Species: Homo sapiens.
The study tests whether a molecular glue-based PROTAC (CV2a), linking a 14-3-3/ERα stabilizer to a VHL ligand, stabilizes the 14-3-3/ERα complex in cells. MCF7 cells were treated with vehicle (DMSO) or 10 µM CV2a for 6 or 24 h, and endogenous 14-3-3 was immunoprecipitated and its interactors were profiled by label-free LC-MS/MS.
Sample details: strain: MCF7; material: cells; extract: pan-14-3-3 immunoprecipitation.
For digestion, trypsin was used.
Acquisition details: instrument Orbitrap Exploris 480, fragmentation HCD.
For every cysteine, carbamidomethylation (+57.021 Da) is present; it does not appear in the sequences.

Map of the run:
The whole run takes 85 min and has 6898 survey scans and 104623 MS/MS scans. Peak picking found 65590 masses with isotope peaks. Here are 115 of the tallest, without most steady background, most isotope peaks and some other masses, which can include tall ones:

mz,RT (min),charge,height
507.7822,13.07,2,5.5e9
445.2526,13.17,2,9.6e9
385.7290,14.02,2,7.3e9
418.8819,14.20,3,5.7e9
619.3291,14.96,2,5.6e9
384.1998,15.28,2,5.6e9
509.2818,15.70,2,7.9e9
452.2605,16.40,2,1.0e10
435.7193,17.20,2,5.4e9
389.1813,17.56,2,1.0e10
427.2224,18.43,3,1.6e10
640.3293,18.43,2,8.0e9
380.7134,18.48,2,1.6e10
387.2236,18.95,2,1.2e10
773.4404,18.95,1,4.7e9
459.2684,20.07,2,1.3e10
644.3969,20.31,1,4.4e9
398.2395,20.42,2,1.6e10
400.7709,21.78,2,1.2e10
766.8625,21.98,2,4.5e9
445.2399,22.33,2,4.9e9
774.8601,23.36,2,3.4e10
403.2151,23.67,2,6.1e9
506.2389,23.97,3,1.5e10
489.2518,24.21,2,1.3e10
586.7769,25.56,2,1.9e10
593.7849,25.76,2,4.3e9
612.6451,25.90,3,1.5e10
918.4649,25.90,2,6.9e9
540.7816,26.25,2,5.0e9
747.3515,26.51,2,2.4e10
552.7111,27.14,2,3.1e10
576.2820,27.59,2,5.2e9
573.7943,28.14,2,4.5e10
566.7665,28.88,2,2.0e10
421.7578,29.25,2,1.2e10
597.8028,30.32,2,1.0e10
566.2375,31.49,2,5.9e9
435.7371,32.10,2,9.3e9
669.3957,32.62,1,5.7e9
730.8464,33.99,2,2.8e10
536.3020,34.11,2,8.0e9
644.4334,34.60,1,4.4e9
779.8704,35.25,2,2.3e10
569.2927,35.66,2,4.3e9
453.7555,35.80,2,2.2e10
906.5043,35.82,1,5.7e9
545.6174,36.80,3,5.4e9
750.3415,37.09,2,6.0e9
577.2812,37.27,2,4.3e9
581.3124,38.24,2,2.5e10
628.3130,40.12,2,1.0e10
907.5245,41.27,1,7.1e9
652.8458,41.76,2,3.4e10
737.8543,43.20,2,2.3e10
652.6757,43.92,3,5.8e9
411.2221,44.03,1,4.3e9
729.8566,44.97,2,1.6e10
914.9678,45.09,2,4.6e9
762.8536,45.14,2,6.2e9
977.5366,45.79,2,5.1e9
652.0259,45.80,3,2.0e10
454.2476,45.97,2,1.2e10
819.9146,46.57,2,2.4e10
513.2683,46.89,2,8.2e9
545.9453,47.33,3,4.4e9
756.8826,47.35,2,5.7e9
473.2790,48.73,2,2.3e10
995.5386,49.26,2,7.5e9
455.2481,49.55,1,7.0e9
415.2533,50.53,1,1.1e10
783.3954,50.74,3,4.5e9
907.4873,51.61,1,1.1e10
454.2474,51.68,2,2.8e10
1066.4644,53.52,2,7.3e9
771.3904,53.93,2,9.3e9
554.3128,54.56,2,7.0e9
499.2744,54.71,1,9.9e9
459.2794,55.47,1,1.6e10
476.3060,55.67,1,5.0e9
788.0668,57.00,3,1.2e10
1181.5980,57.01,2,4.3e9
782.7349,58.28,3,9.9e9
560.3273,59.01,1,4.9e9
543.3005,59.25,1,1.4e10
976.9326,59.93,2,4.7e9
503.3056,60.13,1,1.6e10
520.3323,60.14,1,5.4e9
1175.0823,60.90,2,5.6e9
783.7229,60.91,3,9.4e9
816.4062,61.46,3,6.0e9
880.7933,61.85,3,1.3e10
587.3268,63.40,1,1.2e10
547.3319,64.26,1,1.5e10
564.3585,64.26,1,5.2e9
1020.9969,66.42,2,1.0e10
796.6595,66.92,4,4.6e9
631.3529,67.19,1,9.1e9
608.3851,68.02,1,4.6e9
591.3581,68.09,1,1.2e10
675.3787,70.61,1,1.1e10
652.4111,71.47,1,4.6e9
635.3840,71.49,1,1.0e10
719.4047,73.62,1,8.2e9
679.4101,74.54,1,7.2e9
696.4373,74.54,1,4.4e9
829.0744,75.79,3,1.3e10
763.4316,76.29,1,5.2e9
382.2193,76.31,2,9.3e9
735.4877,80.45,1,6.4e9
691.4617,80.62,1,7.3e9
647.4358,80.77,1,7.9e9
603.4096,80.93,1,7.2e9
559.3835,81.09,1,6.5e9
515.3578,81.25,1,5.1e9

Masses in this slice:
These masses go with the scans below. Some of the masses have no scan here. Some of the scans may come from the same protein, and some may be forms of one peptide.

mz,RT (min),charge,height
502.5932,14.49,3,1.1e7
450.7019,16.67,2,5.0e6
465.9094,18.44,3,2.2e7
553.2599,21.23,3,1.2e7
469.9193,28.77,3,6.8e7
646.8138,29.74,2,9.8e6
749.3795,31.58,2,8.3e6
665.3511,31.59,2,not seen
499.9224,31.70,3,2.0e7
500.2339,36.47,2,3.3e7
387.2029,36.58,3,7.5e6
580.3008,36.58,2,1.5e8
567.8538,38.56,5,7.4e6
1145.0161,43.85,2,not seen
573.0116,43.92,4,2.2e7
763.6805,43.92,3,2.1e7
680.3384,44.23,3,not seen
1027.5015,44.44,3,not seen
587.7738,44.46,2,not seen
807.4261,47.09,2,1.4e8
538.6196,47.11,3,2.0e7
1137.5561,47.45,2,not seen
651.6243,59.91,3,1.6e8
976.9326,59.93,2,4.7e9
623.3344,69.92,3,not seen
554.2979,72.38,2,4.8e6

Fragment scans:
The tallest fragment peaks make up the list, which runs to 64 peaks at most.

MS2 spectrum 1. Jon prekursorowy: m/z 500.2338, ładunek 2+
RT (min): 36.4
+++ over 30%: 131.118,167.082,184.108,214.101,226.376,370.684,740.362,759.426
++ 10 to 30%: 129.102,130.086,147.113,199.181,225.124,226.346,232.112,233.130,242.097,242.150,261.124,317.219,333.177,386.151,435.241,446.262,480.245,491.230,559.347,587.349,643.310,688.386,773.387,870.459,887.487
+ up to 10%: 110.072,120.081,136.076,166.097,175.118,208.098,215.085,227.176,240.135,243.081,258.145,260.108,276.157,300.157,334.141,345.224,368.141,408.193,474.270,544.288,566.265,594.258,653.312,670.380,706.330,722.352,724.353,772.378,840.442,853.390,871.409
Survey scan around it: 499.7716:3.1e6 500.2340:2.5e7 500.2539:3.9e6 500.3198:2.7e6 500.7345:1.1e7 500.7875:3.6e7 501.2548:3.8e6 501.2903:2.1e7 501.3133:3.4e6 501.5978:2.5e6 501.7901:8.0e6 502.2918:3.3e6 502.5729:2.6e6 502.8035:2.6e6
Best hit: QMPYFGEK - 99%
Protein: Unconventional myosin-Ie (MYO1E, Q12965)
Peaks accounted for:
immonium F	120.081
y1-H2O	129.102
y1-NH3	130.086
immonium Y	136.076
y1	147.113
a2	232.112
b2-H2O	242.097
b2-NH3	243.081
y2-H2O	258.145
b2	260.108
y2	276.157
y3	333.177
internal FGE	334.141
y6 2+	370.684
internal PYF	408.193
y4	480.245
p-H2O 2+	491.230
internal PYFGE	594.258
y5	643.310
y6-H2O	722.352
y6	740.362
y7-H2O	853.390
y7	871.409
Probably mixed in: LQAEIEGLK, 2+, precursor 500.79. Ions: b2 242.150, y3 317.219, y4 446.262, y5 559.347, y6 688.386, y7 759.426, y8 887.487

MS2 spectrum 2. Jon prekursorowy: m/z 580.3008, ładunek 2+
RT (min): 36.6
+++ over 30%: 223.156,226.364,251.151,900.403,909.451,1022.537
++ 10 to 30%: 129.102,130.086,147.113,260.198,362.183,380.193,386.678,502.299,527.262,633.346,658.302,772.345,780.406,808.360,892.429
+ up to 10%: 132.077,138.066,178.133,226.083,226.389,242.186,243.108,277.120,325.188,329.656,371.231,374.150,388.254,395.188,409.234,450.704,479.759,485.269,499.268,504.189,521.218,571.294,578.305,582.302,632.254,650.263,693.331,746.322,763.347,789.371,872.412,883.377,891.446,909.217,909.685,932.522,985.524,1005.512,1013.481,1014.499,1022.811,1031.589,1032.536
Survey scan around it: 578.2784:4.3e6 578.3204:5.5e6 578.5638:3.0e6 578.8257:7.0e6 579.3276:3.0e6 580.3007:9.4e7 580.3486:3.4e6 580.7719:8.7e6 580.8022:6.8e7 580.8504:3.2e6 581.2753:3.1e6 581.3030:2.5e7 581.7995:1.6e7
Best hit: HLEFMNQLK - 99%
Protein: Kinesin light chain 1 (KLC1, Q07866)
Peaks accounted for:
y1-H2O	129.102
y1-NH3	130.086
y1	147.113
a2	223.156
y2-H2O	242.186
internal NQ	243.108
b2	251.151
y2	260.198
internal EF	277.120
b5 2+	329.656
b3-H2O	362.183
y3-NH3	371.231
internal MNQ	374.150
b3	380.193
b6 2+	386.678
y3	388.254
b7 2+	450.704
y4-NH3	485.269
a4	499.268
y4	502.299
internal FMNQ	521.218
b4	527.262
p-H2O 2+	571.294
y5	633.346
b5	658.302
b6	772.345
y6	780.406
a7	872.412
b7-NH3	883.377
y7-H2O	891.446
y7-NH3	892.429
b7	900.403
y7	909.451
y8-NH3	1005.512
b8	1013.481
y8	1022.537

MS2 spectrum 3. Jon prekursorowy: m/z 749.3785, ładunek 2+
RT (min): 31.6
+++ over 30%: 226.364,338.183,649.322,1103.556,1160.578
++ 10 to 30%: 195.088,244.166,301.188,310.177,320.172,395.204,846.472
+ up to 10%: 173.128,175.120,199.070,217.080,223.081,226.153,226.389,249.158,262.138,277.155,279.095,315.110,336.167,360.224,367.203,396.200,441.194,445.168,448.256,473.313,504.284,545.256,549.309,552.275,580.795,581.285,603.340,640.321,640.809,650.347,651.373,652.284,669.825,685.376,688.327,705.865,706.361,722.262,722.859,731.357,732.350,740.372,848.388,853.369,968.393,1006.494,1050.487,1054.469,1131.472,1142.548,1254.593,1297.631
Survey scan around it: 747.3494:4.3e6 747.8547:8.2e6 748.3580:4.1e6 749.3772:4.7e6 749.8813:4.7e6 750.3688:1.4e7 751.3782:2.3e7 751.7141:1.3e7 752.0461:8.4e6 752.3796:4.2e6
Best hit: SLHGPCPVTTFGPK - 99%
Protein: NAD kinase (NADK, O95544)
Peaks accounted for:
a2	173.128
internal HG	195.088
y2-H2O	226.153
y2	244.166
y3	301.188
internal GPC	315.110
b3-H2O	320.172
b3	338.183
b4	395.204
y4	448.256
y5	549.309
y11 2+	580.795
y12-H2O 2+	640.321
y12-NH3 2+	640.809
y12 2+	649.322
y6	650.347
b6	652.284
y13 2+	705.865
y13 2+ isotope	706.361
p-H2O 2+	740.372
y8	846.472
y9	1006.494
y10	1103.556
y11	1160.578
b12	1254.593
y12	1297.631

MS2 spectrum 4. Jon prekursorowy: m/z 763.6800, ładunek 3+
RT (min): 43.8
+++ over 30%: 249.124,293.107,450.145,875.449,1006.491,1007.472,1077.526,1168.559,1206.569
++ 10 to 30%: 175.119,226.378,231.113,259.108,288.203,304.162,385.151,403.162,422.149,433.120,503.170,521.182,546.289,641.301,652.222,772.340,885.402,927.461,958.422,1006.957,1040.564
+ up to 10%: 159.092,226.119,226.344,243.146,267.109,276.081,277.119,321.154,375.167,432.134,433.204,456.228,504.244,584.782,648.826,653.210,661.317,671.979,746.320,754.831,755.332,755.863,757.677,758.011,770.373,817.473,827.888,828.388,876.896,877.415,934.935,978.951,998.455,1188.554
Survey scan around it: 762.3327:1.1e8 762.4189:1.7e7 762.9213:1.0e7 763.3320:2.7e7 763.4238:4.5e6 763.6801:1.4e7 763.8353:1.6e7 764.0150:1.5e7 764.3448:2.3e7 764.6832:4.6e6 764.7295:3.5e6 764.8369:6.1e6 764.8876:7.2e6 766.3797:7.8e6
Best hit: EFGSVDDENKPIWMHAEER - 99%
Protein: Kinesin light chain 1 (KLC1, Q07866)
Peaks accounted for:
immonium W	159.092
y1	175.119
a2	249.124
b2-H2O	259.108
b2	277.119
y2	304.162
y5 2+	321.154
b4-H2O	403.162
y3	433.204
y4	504.244
y9 2+	584.782
y5	641.301
y10 2+	648.826
p-H2O 3+	757.677
p-NH3 3+	758.011
y12 2+	770.373
y6	772.340
y13 2+	827.888
y13 2+ isotope	828.388
y14 2+	885.402
y15 2+	934.935
y7	958.422
y17-NH3 2+	998.455
y17 2+	1006.957
y9	1168.559

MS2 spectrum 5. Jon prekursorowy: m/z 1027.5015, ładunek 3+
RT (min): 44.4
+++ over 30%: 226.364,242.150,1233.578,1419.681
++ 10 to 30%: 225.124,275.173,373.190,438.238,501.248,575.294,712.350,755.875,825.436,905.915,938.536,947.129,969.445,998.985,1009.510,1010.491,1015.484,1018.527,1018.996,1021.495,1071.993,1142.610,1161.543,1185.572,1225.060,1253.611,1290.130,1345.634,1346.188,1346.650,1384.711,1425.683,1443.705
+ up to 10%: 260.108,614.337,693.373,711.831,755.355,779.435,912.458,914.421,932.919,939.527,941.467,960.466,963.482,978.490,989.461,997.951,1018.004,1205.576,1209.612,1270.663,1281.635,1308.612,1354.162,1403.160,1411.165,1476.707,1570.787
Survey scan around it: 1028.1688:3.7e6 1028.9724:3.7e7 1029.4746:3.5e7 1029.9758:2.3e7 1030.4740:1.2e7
Best hit: LQMQIGSHEHFNSWNQGFIIHHYAGK as its M+1 isotope - 99%
Protein: Unconventional myosin-Ie (MYO1E, Q12965)
Peaks accounted for:
b2-NH3	225.124
b2	242.150
internal QM	260.108
y3	275.173
b3	373.190
y4	438.238
b4	501.248
y5	575.294
b5	614.337
b12 2+	711.831
y6	712.350
b13 2+	755.355
y7	825.436
y8	938.536
b16 2+	969.445
b17 2+	997.951
p-NH3 3+	1021.495
y10	1142.610
b10	1161.543
y21-NH3 2+	1225.060
y21 2+	1233.578
y11	1270.663
y22 2+	1290.130
b11	1308.612
y23-NH3 2+	1345.634
y23 2+	1354.162
y12	1384.711
b23 2+	1403.160
y24-NH3 2+	1411.165
y24 2+	1419.681
y13	1570.787

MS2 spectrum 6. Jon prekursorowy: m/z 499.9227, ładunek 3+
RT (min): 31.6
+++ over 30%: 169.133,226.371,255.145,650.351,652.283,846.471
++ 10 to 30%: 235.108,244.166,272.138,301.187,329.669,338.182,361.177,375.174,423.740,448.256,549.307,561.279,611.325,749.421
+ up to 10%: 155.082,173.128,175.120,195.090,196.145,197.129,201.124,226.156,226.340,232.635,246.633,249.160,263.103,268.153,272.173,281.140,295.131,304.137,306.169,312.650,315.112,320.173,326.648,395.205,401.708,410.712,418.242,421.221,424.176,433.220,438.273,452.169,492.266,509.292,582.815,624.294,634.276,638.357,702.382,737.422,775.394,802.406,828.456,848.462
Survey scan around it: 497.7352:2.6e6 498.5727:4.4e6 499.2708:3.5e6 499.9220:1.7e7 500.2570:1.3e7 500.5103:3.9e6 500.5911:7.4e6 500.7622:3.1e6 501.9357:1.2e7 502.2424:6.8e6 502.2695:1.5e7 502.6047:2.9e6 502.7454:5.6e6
Same neutral mass as scan 3, in a different charge state and at about the same time. Shared peaks include scan 3's b4, b6, y2, y3, y4, y5, y6 and y8.
Best hit: SLHGPCPVTTFGPK - 99%
Protein: NAD kinase (NADK, O95544)
Peaks accounted for:
internal GP	155.082
internal PV-CO	169.133
a2	173.128
internal HG	195.090
internal PV	197.129
b2	201.124
y2-H2O	226.156
y2	244.166
b5 2+	246.633
y3	301.187
internal GPC	315.112
b3-H2O	320.173
b6 2+	326.648
b3	338.182
b7 2+	375.174
b4	395.205
y8 2+	423.740
y12 3+	433.220
y4	448.256
internal HGPC	452.169
y5	549.307
a6	624.294
b6-H2O	634.276
y6	650.351
b6	652.283
y7	749.421
y8-H2O	828.456
y8	846.471

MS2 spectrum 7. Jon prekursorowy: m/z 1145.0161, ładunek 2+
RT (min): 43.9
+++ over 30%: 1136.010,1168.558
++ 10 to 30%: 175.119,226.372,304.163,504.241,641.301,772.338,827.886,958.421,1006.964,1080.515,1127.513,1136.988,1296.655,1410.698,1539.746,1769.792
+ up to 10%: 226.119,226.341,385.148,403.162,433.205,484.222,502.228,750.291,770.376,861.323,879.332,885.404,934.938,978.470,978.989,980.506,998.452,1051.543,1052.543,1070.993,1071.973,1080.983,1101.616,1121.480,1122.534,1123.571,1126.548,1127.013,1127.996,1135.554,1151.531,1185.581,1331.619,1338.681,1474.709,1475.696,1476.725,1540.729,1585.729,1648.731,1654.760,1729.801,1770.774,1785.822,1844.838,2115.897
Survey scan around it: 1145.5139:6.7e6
Same neutral mass as scan 4, at another charge and at about the same time. The peaks in common include scan 4's y6, y7, y9, y12 2+, y13 2+, y14 2+, y15 2+ and y17 2+.
Best hit: EFGSVDDENKPIWMHAEER - 99%
Protein: Kinesin light chain 1 (KLC1, Q07866)
Peaks accounted for:
y1	175.119
y2	304.163
b4-H2O	403.162
y3	433.205
b5-H2O	502.228
y4	504.241
y5	641.301
b7	750.291
y12 2+	770.376
y6	772.338
y13 2+	827.886
b8-H2O	861.323
b8	879.332
y14 2+	885.404
y15 2+	934.938
y7	958.421
y17-NH3 2+	998.452
y17 2+	1006.964
y18-NH3 2+	1071.973
b10	1121.480
p-H2O 2+	1136.010
y9-NH3	1151.531
y9	1168.558
y10	1296.655
b12	1331.619
y11	1410.698
y12	1539.746
b14	1648.731
y13	1654.760
y14	1769.792
b15	1785.822

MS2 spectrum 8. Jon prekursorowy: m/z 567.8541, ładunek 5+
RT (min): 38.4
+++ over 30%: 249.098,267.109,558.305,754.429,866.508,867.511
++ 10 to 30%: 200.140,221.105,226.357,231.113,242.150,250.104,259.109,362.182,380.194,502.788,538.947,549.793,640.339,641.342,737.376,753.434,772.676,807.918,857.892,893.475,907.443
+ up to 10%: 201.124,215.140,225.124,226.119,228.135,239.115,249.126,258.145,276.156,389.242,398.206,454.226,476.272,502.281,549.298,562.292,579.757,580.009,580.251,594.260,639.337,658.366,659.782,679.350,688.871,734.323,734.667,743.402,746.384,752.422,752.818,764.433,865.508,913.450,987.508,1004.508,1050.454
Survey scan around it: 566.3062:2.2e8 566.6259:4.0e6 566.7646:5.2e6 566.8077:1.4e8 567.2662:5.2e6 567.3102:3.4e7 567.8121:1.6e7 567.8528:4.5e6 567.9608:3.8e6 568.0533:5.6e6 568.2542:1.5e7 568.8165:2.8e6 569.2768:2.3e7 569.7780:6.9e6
Against scan 4, this peptide measures about 546.22 Da heavier. Moved by the same mass, divided by the ion's charge: that scan's y4 to 1050.454 (y8 here), y5 2+ to 594.260 (y9 2+ here), y9 2+ to 857.892 (y13 2+ here).
Best hit: EFGSVDDENKPIWMHAEEREECK - 90%
Protein: Kinesin light chain 1 (KLC1, Q07866)
Peaks accounted for:
a2	249.126
b2-H2O	259.109
y9 2+	594.260
y10 2+	659.782
y17 3+	734.323
y11 2+	752.818
y18 3+	772.676
y13 2+	857.892
y8	1050.454
Probably mixed in: EHLLSYLEK, 2+, precursor 566.31. Ions: b2 267.109, y2 276.156, b3 380.194, y3 389.242, y5 639.337, y6 752.422, y7 865.508

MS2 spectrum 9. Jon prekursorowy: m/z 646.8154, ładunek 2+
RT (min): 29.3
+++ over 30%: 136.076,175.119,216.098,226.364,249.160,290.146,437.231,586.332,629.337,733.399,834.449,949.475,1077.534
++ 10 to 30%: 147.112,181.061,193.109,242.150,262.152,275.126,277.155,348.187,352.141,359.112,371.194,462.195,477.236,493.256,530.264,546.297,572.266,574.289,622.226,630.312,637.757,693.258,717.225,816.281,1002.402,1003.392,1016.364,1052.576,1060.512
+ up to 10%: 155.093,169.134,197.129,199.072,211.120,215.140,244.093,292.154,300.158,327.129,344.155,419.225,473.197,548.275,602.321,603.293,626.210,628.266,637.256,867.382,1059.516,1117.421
Best hit: SQQDTFPQVSR - 99%
Protein: Coiled-coil domain-containing protein 125 (CCDC125, Q86Z20)
Peaks accounted for:
y1	175.119
b2-NH3	199.072
b2	216.098
y2	262.152
b3-NH3	327.129
b3	344.155
internal QQDT	473.197
y9-H2O 2+	530.264
y5	586.332
y6	733.399
y7	834.449
y8	949.475
y9-H2O	1059.516
y9-NH3	1060.512
y9	1077.534

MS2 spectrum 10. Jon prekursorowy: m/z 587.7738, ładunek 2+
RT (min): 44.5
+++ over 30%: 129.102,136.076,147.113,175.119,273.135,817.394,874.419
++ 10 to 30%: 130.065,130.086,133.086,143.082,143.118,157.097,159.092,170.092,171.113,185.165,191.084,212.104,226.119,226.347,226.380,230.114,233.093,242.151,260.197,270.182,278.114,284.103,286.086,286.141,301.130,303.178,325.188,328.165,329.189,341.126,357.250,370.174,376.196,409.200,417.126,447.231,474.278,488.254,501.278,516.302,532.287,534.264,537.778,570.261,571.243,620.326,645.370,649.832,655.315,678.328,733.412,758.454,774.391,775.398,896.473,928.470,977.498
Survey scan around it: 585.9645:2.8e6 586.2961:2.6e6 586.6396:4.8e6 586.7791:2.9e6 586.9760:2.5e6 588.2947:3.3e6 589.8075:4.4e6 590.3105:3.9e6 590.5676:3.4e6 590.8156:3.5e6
Best hit: NWGPWSAGGSR - 99%
Protein: Unconventional myosin-Ie (MYO1E, Q12965)
Peaks accounted for:
immonium W	159.092
y1	175.119
a2	273.135
b2-NH3	284.103
b2	301.130
b3-NH3	341.126
y4	376.196
y8 2+	409.200
y5	447.231
y6	534.264
y8	817.394
y9	874.419

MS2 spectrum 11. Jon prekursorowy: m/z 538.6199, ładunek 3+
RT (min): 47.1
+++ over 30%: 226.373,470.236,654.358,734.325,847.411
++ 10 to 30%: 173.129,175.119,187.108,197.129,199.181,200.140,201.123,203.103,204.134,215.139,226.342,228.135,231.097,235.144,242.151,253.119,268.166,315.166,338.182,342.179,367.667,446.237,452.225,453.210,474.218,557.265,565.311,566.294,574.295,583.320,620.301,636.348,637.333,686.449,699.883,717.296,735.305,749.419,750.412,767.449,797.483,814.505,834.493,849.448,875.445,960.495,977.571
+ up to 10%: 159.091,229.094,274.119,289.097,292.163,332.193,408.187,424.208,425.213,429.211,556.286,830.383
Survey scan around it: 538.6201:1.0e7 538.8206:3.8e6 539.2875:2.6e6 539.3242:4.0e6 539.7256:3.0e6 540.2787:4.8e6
Best hit: QLNNLALLCQNQGK - 99%
Protein: Kinesin light chain 1 (KLC1, Q07866) (or a close relative)
Peaks accounted for:
y2-NH3	187.108
internal LN-CO	200.140
y2	204.134
internal LN	228.135
internal NN	229.094
b2	242.151
internal CQ	289.097
y3-NH3	315.166
y3	332.193
b3-H2O	338.182
internal LNN	342.179
y6 2+	367.667
y7 2+	424.208
y4-NH3	429.211
y4	446.237
b4-H2O	452.225
b4-NH3	453.210
b4	470.236
y5-NH3	557.265
b5-H2O	565.311
b5-NH3	566.294
y5	574.295
b5	583.320
b6-H2O	636.348
b6-NH3	637.333
b6	654.358
y6-NH3	717.296
y6	734.325
b7-NH3	750.412
b7	767.449
y7-NH3	830.383
y7	847.411
y8	960.495

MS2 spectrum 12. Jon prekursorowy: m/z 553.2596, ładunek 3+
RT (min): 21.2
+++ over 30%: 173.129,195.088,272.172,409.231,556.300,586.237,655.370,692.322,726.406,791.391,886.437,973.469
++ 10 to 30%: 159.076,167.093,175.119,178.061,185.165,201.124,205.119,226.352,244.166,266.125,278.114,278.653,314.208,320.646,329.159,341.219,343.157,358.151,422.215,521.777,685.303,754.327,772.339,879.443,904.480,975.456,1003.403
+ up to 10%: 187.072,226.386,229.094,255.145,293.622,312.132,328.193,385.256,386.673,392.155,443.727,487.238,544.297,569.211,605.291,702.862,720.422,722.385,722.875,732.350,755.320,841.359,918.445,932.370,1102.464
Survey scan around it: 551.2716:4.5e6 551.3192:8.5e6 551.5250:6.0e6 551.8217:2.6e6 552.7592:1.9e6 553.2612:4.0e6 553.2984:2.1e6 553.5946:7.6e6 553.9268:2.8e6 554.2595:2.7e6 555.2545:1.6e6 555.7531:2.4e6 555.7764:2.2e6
Best hit: GHYNNVSCAVFHPR - 99%
Protein: Coatomer subunit alpha (COPA, P53621)
Peaks accounted for:
a2	167.093
y1	175.119
b2	195.088
y3 2+	205.119
internal NN	229.094
y2-NH3	255.145
y2	272.172
internal YN	278.114
y4 2+	278.653
b5 2+	293.622
b6 2+	343.157
b3	358.151
b7 2+	386.673
internal YNN	392.155
y3	409.231
y8 2+	487.238
y4	556.300
b5-NH3	569.211
b5	586.237
y5	655.370
b6	685.303
y6	726.406
y12 2+	732.350
b7-H2O	754.327
b7	772.339
y7	886.437
b8	932.370
y8	973.469
b9	1003.403

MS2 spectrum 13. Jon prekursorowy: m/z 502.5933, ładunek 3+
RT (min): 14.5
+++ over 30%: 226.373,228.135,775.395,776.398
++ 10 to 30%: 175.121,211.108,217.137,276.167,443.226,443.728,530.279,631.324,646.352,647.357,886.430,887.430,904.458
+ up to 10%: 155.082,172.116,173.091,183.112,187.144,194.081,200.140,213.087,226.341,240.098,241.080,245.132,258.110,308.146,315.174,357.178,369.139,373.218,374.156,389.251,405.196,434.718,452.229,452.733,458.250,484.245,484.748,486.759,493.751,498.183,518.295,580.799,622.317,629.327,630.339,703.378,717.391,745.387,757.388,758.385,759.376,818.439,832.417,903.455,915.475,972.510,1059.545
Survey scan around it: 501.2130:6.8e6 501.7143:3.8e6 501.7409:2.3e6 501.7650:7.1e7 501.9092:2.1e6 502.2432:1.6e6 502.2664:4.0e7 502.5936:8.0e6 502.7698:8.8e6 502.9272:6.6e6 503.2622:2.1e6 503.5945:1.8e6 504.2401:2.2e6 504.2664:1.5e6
Best hit: MITTSGPTSEKPTR - 99%
Protein: Mitogen-activated protein kinase kinase kinase 7 (MAP3K7, O43318)
Peaks accounted for:
y1	175.121
a2	217.137
b2	245.132
y2	276.167
y3	373.218
y8 2+	458.250
y9 2+	486.759
y10 2+	530.279
y11 2+	580.799
y12-H2O 2+	622.317
y12 2+	631.324
y6	717.391
y7	818.439
y9	972.510
y10	1059.545
Probably mixed in: VQEQELTR, 2+, precursor 501.77. Ions: b2 228.135, b3 357.178, y3 389.251, y4 518.295, y5 646.352, y6 775.395, y7 903.455

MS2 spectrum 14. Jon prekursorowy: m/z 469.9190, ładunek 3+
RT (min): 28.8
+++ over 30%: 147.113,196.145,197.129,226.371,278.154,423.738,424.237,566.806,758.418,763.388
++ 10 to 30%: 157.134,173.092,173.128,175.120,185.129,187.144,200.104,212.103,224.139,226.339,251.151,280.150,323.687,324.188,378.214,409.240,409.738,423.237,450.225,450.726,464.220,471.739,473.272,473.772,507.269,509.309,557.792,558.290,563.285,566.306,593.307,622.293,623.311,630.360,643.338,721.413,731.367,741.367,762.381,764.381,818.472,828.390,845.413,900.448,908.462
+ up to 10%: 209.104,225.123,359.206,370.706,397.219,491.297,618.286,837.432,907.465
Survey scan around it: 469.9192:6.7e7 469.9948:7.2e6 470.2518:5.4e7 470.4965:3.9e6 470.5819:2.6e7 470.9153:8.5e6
Best hit: not identified

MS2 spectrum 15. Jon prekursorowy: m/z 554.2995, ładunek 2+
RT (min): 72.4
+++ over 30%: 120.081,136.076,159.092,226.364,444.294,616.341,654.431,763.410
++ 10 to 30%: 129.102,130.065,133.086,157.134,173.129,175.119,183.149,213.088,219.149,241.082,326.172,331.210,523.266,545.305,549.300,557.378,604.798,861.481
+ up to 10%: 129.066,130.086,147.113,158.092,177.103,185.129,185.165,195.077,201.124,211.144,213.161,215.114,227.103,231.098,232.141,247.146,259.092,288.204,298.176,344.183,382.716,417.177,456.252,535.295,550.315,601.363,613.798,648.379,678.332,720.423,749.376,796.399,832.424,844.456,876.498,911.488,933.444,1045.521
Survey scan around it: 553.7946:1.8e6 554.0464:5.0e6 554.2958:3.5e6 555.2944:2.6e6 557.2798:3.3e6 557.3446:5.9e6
Best hit: unknown

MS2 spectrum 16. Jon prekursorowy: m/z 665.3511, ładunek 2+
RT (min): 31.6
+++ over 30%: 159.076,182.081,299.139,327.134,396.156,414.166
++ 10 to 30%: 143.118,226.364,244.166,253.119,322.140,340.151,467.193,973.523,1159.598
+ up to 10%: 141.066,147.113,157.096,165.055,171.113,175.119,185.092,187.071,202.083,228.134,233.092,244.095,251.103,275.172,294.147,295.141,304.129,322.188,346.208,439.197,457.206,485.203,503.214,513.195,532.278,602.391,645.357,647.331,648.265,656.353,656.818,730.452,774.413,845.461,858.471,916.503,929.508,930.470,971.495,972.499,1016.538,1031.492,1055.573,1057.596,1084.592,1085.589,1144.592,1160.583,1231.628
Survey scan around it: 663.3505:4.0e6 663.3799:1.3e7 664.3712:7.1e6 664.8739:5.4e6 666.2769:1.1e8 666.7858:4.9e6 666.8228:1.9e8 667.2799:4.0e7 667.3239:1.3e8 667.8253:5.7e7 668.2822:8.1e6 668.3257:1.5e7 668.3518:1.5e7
Best hit: AVGEGADQTLLQK - 85%
Protein: Unconventional myosin-Ie (MYO1E, Q12965)
Peaks accounted for:
a2	143.118
y1	147.113
b2	171.113
b3	228.134
y2	275.172
y5	602.391
p-H2O 2+	656.353
y6	730.452
y7	845.461
y8	916.503
y9	973.523
y11	1159.598

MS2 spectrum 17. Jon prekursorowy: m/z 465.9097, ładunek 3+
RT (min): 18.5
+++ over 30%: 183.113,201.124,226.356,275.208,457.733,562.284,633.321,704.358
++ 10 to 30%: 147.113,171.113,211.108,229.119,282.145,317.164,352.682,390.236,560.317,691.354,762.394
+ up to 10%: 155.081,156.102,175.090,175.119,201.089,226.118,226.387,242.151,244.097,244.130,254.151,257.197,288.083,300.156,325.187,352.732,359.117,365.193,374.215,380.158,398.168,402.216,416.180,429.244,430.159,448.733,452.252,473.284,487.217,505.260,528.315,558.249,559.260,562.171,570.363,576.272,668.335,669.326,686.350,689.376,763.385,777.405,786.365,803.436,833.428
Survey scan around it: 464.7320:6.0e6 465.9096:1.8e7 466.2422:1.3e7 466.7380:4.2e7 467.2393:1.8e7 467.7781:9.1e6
Best hit: GPQKFQFDGDKK as its M+1 isotope - 30%
Peaks accounted for:
y1	147.113
b2	155.081
y2-H2O	257.197
y2	275.208
y3	390.236
y4-H2O	429.244
y5	562.284
b6-NH3	669.326
b6	686.350
b7	833.428

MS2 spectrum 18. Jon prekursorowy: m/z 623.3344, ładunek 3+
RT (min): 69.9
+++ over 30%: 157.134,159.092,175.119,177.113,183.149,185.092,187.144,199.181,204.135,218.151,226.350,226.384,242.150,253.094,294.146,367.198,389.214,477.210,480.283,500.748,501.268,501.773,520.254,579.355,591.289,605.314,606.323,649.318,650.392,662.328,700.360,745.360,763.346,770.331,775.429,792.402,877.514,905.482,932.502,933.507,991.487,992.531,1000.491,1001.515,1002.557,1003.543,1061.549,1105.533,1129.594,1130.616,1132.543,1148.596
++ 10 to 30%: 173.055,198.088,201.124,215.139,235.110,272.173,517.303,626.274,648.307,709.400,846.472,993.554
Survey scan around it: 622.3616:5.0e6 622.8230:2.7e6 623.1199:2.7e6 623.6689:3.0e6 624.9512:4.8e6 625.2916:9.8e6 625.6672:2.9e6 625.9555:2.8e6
Best hit: DHPAVAATLN(+0.98)NLAVLYGK - 99%
Protein: Kinesin light chain 1 (KLC1, Q07866) (or a close relative)
Peaks accounted for:
y2	204.135
internal AVA	242.150
b2	253.094
y3	367.198
y4	480.283
b5	520.254
y5	579.355
b6	591.289
y6	650.392
b7	662.328
b8-H2O	745.360
y8	877.514
b10	991.487
y9	992.531
b11	1105.533

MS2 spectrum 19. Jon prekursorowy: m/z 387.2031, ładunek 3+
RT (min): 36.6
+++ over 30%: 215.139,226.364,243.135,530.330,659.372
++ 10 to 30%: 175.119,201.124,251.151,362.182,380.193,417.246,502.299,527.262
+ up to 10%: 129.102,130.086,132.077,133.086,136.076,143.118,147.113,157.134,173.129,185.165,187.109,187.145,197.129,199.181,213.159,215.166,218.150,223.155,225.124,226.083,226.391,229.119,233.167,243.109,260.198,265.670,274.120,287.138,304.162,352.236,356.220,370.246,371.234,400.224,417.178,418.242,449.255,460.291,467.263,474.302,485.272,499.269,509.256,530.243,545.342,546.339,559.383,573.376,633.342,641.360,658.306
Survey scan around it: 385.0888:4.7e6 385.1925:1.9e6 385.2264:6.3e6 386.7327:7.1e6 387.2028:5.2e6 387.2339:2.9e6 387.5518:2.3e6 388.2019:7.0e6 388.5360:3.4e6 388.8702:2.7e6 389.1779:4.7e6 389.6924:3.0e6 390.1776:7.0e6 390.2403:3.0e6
Same neutral mass as scan 2, at another charge and at about the same time. Shared peaks include scan 2's b2, b3, b4, b5, y1, y2, y4 and y5.
Best hit: HLEFMNQLK - 99%
Protein: Kinesin light chain 1 (KLC1, Q07866)
Peaks accounted for:
y1-H2O	129.102
y1-NH3	130.086
y1	147.113
a2	223.155
b2	251.151
y2	260.198
b3-H2O	362.182
y3-H2O	370.246
y3-NH3	371.234
b3	380.193
y4-NH3	485.272
a4	499.269
y4	502.299
b4-H2O	509.256
b4	527.262
y5	633.342
b5	658.306

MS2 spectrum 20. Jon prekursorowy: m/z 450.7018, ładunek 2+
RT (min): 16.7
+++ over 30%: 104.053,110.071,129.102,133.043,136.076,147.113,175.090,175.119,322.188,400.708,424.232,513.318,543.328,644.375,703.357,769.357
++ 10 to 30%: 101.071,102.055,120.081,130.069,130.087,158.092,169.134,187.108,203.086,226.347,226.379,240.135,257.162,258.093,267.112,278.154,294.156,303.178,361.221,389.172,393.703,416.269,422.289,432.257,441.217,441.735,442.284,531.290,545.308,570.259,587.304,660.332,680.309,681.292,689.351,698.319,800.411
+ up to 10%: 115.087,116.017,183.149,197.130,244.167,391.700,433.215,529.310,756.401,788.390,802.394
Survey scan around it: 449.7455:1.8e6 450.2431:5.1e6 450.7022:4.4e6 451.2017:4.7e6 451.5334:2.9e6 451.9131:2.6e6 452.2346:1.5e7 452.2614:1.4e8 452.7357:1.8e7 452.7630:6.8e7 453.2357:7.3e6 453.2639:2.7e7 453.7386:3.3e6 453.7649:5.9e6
Best hit: MAQEYMK - 99%
Protein: Mitogen-activated protein kinase kinase kinase 7 (MAP3K7, O43318)
Peaks accounted for:
immonium Q	101.071
immonium E	102.055
immonium M	104.053
y1-H2O	129.102
y1-NH3	130.087
immonium Y	136.076
y1	147.113
a2	175.090
b2	203.086
y2	278.154
y3	441.217
y4	570.259
y5-H2O	680.309
y5-NH3	681.292
y5	698.319
y6	769.357

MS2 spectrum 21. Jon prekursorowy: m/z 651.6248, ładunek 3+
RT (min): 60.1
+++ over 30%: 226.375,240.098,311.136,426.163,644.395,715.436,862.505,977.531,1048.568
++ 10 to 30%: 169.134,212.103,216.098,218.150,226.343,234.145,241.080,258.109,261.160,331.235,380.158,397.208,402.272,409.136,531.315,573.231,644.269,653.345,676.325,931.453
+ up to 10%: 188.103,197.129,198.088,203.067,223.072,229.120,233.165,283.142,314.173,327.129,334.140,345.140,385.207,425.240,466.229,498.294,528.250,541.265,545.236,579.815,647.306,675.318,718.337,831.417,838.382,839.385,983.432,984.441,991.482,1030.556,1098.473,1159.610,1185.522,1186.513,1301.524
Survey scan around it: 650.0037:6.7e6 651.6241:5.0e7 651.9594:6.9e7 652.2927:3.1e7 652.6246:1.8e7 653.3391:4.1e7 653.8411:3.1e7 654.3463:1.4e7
Best hit: NTEPVLDSDGSYFMYSK - 90%
Peaks accounted for:
a2	188.103
b2-H2O	198.088
b2	216.098
y2	234.145
b3-H2O	327.129
b3	345.140
y3	397.208
y4	528.250
b5	541.265
y5	675.318
y6	838.382
b8-NH3	839.385

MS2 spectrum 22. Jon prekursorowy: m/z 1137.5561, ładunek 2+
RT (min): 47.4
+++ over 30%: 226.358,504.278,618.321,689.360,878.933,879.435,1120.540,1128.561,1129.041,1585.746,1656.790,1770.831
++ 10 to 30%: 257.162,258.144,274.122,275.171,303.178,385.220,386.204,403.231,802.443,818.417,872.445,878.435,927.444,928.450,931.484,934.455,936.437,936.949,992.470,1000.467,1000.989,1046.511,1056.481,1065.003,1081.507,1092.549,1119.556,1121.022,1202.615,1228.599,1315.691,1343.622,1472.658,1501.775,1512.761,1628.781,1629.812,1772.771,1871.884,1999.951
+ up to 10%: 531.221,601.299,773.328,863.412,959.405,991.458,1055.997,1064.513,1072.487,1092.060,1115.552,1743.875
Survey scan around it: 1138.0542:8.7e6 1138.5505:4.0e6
Best hit: LCQENQWLRDELANTQQK - 99%
Protein: Kinesin light chain 1 (KLC1, Q07866)
Peaks accounted for:
y2-H2O	257.162
y2-NH3	258.144
b2	274.122
y2	275.171
y3-H2O	385.220
y3-NH3	386.204
y3	403.231
y4	504.278
b4	531.221
y5-NH3	601.299
y5	618.321
y6	689.360
b6	773.328
y7	802.443
y14 2+	872.445
b15-H2O 2+	927.444
y15-NH3 2+	928.450
y8	931.484
b15 2+	936.437
b7	959.405
b16-H2O 2+	991.458
y16-NH3 2+	992.470
b16 2+	1000.467
y16 2+	1000.989
y9	1046.511
b17-NH3 2+	1055.997
b17 2+	1064.513
b8	1072.487
p-H2O 2+	1128.561
p-NH3 2+	1129.041
y10	1202.615
b9	1228.599
y11	1315.691
b10	1343.622
b11	1472.658
y12	1501.775
b12	1585.746
a13	1628.781
b13	1656.790
y14	1743.875
b14	1770.831
b15	1871.884
b16	1999.951

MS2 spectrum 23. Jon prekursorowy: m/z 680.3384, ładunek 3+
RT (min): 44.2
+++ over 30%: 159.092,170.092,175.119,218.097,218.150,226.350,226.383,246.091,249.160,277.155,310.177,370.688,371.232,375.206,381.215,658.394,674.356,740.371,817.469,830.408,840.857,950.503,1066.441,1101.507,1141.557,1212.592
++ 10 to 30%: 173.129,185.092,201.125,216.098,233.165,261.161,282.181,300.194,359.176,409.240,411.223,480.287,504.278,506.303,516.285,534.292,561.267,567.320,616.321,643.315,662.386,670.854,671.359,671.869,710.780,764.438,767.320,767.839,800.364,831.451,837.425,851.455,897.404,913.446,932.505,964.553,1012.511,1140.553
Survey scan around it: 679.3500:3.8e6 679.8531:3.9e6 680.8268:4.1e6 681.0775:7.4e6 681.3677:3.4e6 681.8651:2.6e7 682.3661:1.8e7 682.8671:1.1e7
Best hit: DRPGGSMVVSDVVPGGPAEGR - 90%
Protein: Tight junction protein ZO-3 (TJP3, O95049)
Peaks accounted for:
y1	175.119
y8 2+	370.688
y9-H2O 2+	411.223
y7	643.315
y8	740.371
b8	800.364
b11	1101.507
y12	1140.553

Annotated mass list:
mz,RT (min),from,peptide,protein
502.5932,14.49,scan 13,MITTSGPTSEKPTR,MAP3K7
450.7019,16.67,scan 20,MAQEYMK,MAP3K7
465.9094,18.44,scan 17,GPQKFQFDGDKK as its M+1 isotope (only a guess),-
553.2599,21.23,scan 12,GHYNNVSCAVFHPR,COPA
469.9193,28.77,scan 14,unknown,-
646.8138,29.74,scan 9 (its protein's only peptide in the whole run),SQQDTFPQVSR,CCDC125 (rests on one peptide)
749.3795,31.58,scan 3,SLHGPCPVTTFGPK,NADK
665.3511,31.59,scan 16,AVGEGADQTLLQK,MYO1E
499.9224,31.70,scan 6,SLHGPCPVTTFGPK,NADK
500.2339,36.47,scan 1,QMPYFGEK,MYO1E
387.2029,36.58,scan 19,HLEFMNQLK,KLC1
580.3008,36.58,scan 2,HLEFMNQLK,KLC1
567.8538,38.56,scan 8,EFGSVDDENKPIWMHAEEREECK,KLC1
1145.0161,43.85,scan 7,EFGSVDDENKPIWMHAEER,KLC1
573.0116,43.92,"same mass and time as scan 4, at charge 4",EFGSVDDENKPIWMHAEER,KLC1
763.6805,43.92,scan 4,EFGSVDDENKPIWMHAEER,KLC1
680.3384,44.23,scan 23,DRPGGSMVVSDVVPGGPAEGR,TJP3
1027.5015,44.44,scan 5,LQMQIGSHEHFNSWNQGFIIHHYAGK as its M+1 isotope,MYO1E
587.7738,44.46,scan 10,NWGPWSAGGSR,MYO1E
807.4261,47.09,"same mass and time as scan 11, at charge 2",QLNNLALLCQNQGK,KLC1 (or a close relative)
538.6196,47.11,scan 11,QLNNLALLCQNQGK,KLC1 (or a close relative)
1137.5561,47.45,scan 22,LCQENQWLRDELANTQQK,KLC1
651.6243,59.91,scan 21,NTEPVLDSDGSYFMYSK,-
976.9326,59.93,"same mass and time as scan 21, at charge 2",NTEPVLDSDGSYFMYSK,-
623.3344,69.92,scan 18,DHPAVAATLN(+0.98)NLAVLYGK,KLC1 (or a close relative)
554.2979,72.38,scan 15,unknown,-

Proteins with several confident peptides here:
- Scans 1, 5, 10 and 16: 4 peptides of Unconventional myosin-Ie (MYO1E, Q12965). These scans cover residues 64-71, 472-510 and 885-895 of its 1108 residues.
- Scans 2, 4, 7, 8, 11, 18, 19 and 22: 6 peptides of Kinesin light chain 1 (KLC1, Q07866). These scans cover residues 113-130, 147-155, 292-309, 341-354 and 415-437 of its 573 residues. 2 of the peptides could also come from a close relative.
- Scans 13 and 20: 2 peptides of Mitogen-activated protein kinase kinase kinase 7 (MAP3K7, O43318). These scans cover residues 464-477 and 529-535 of its 606 residues.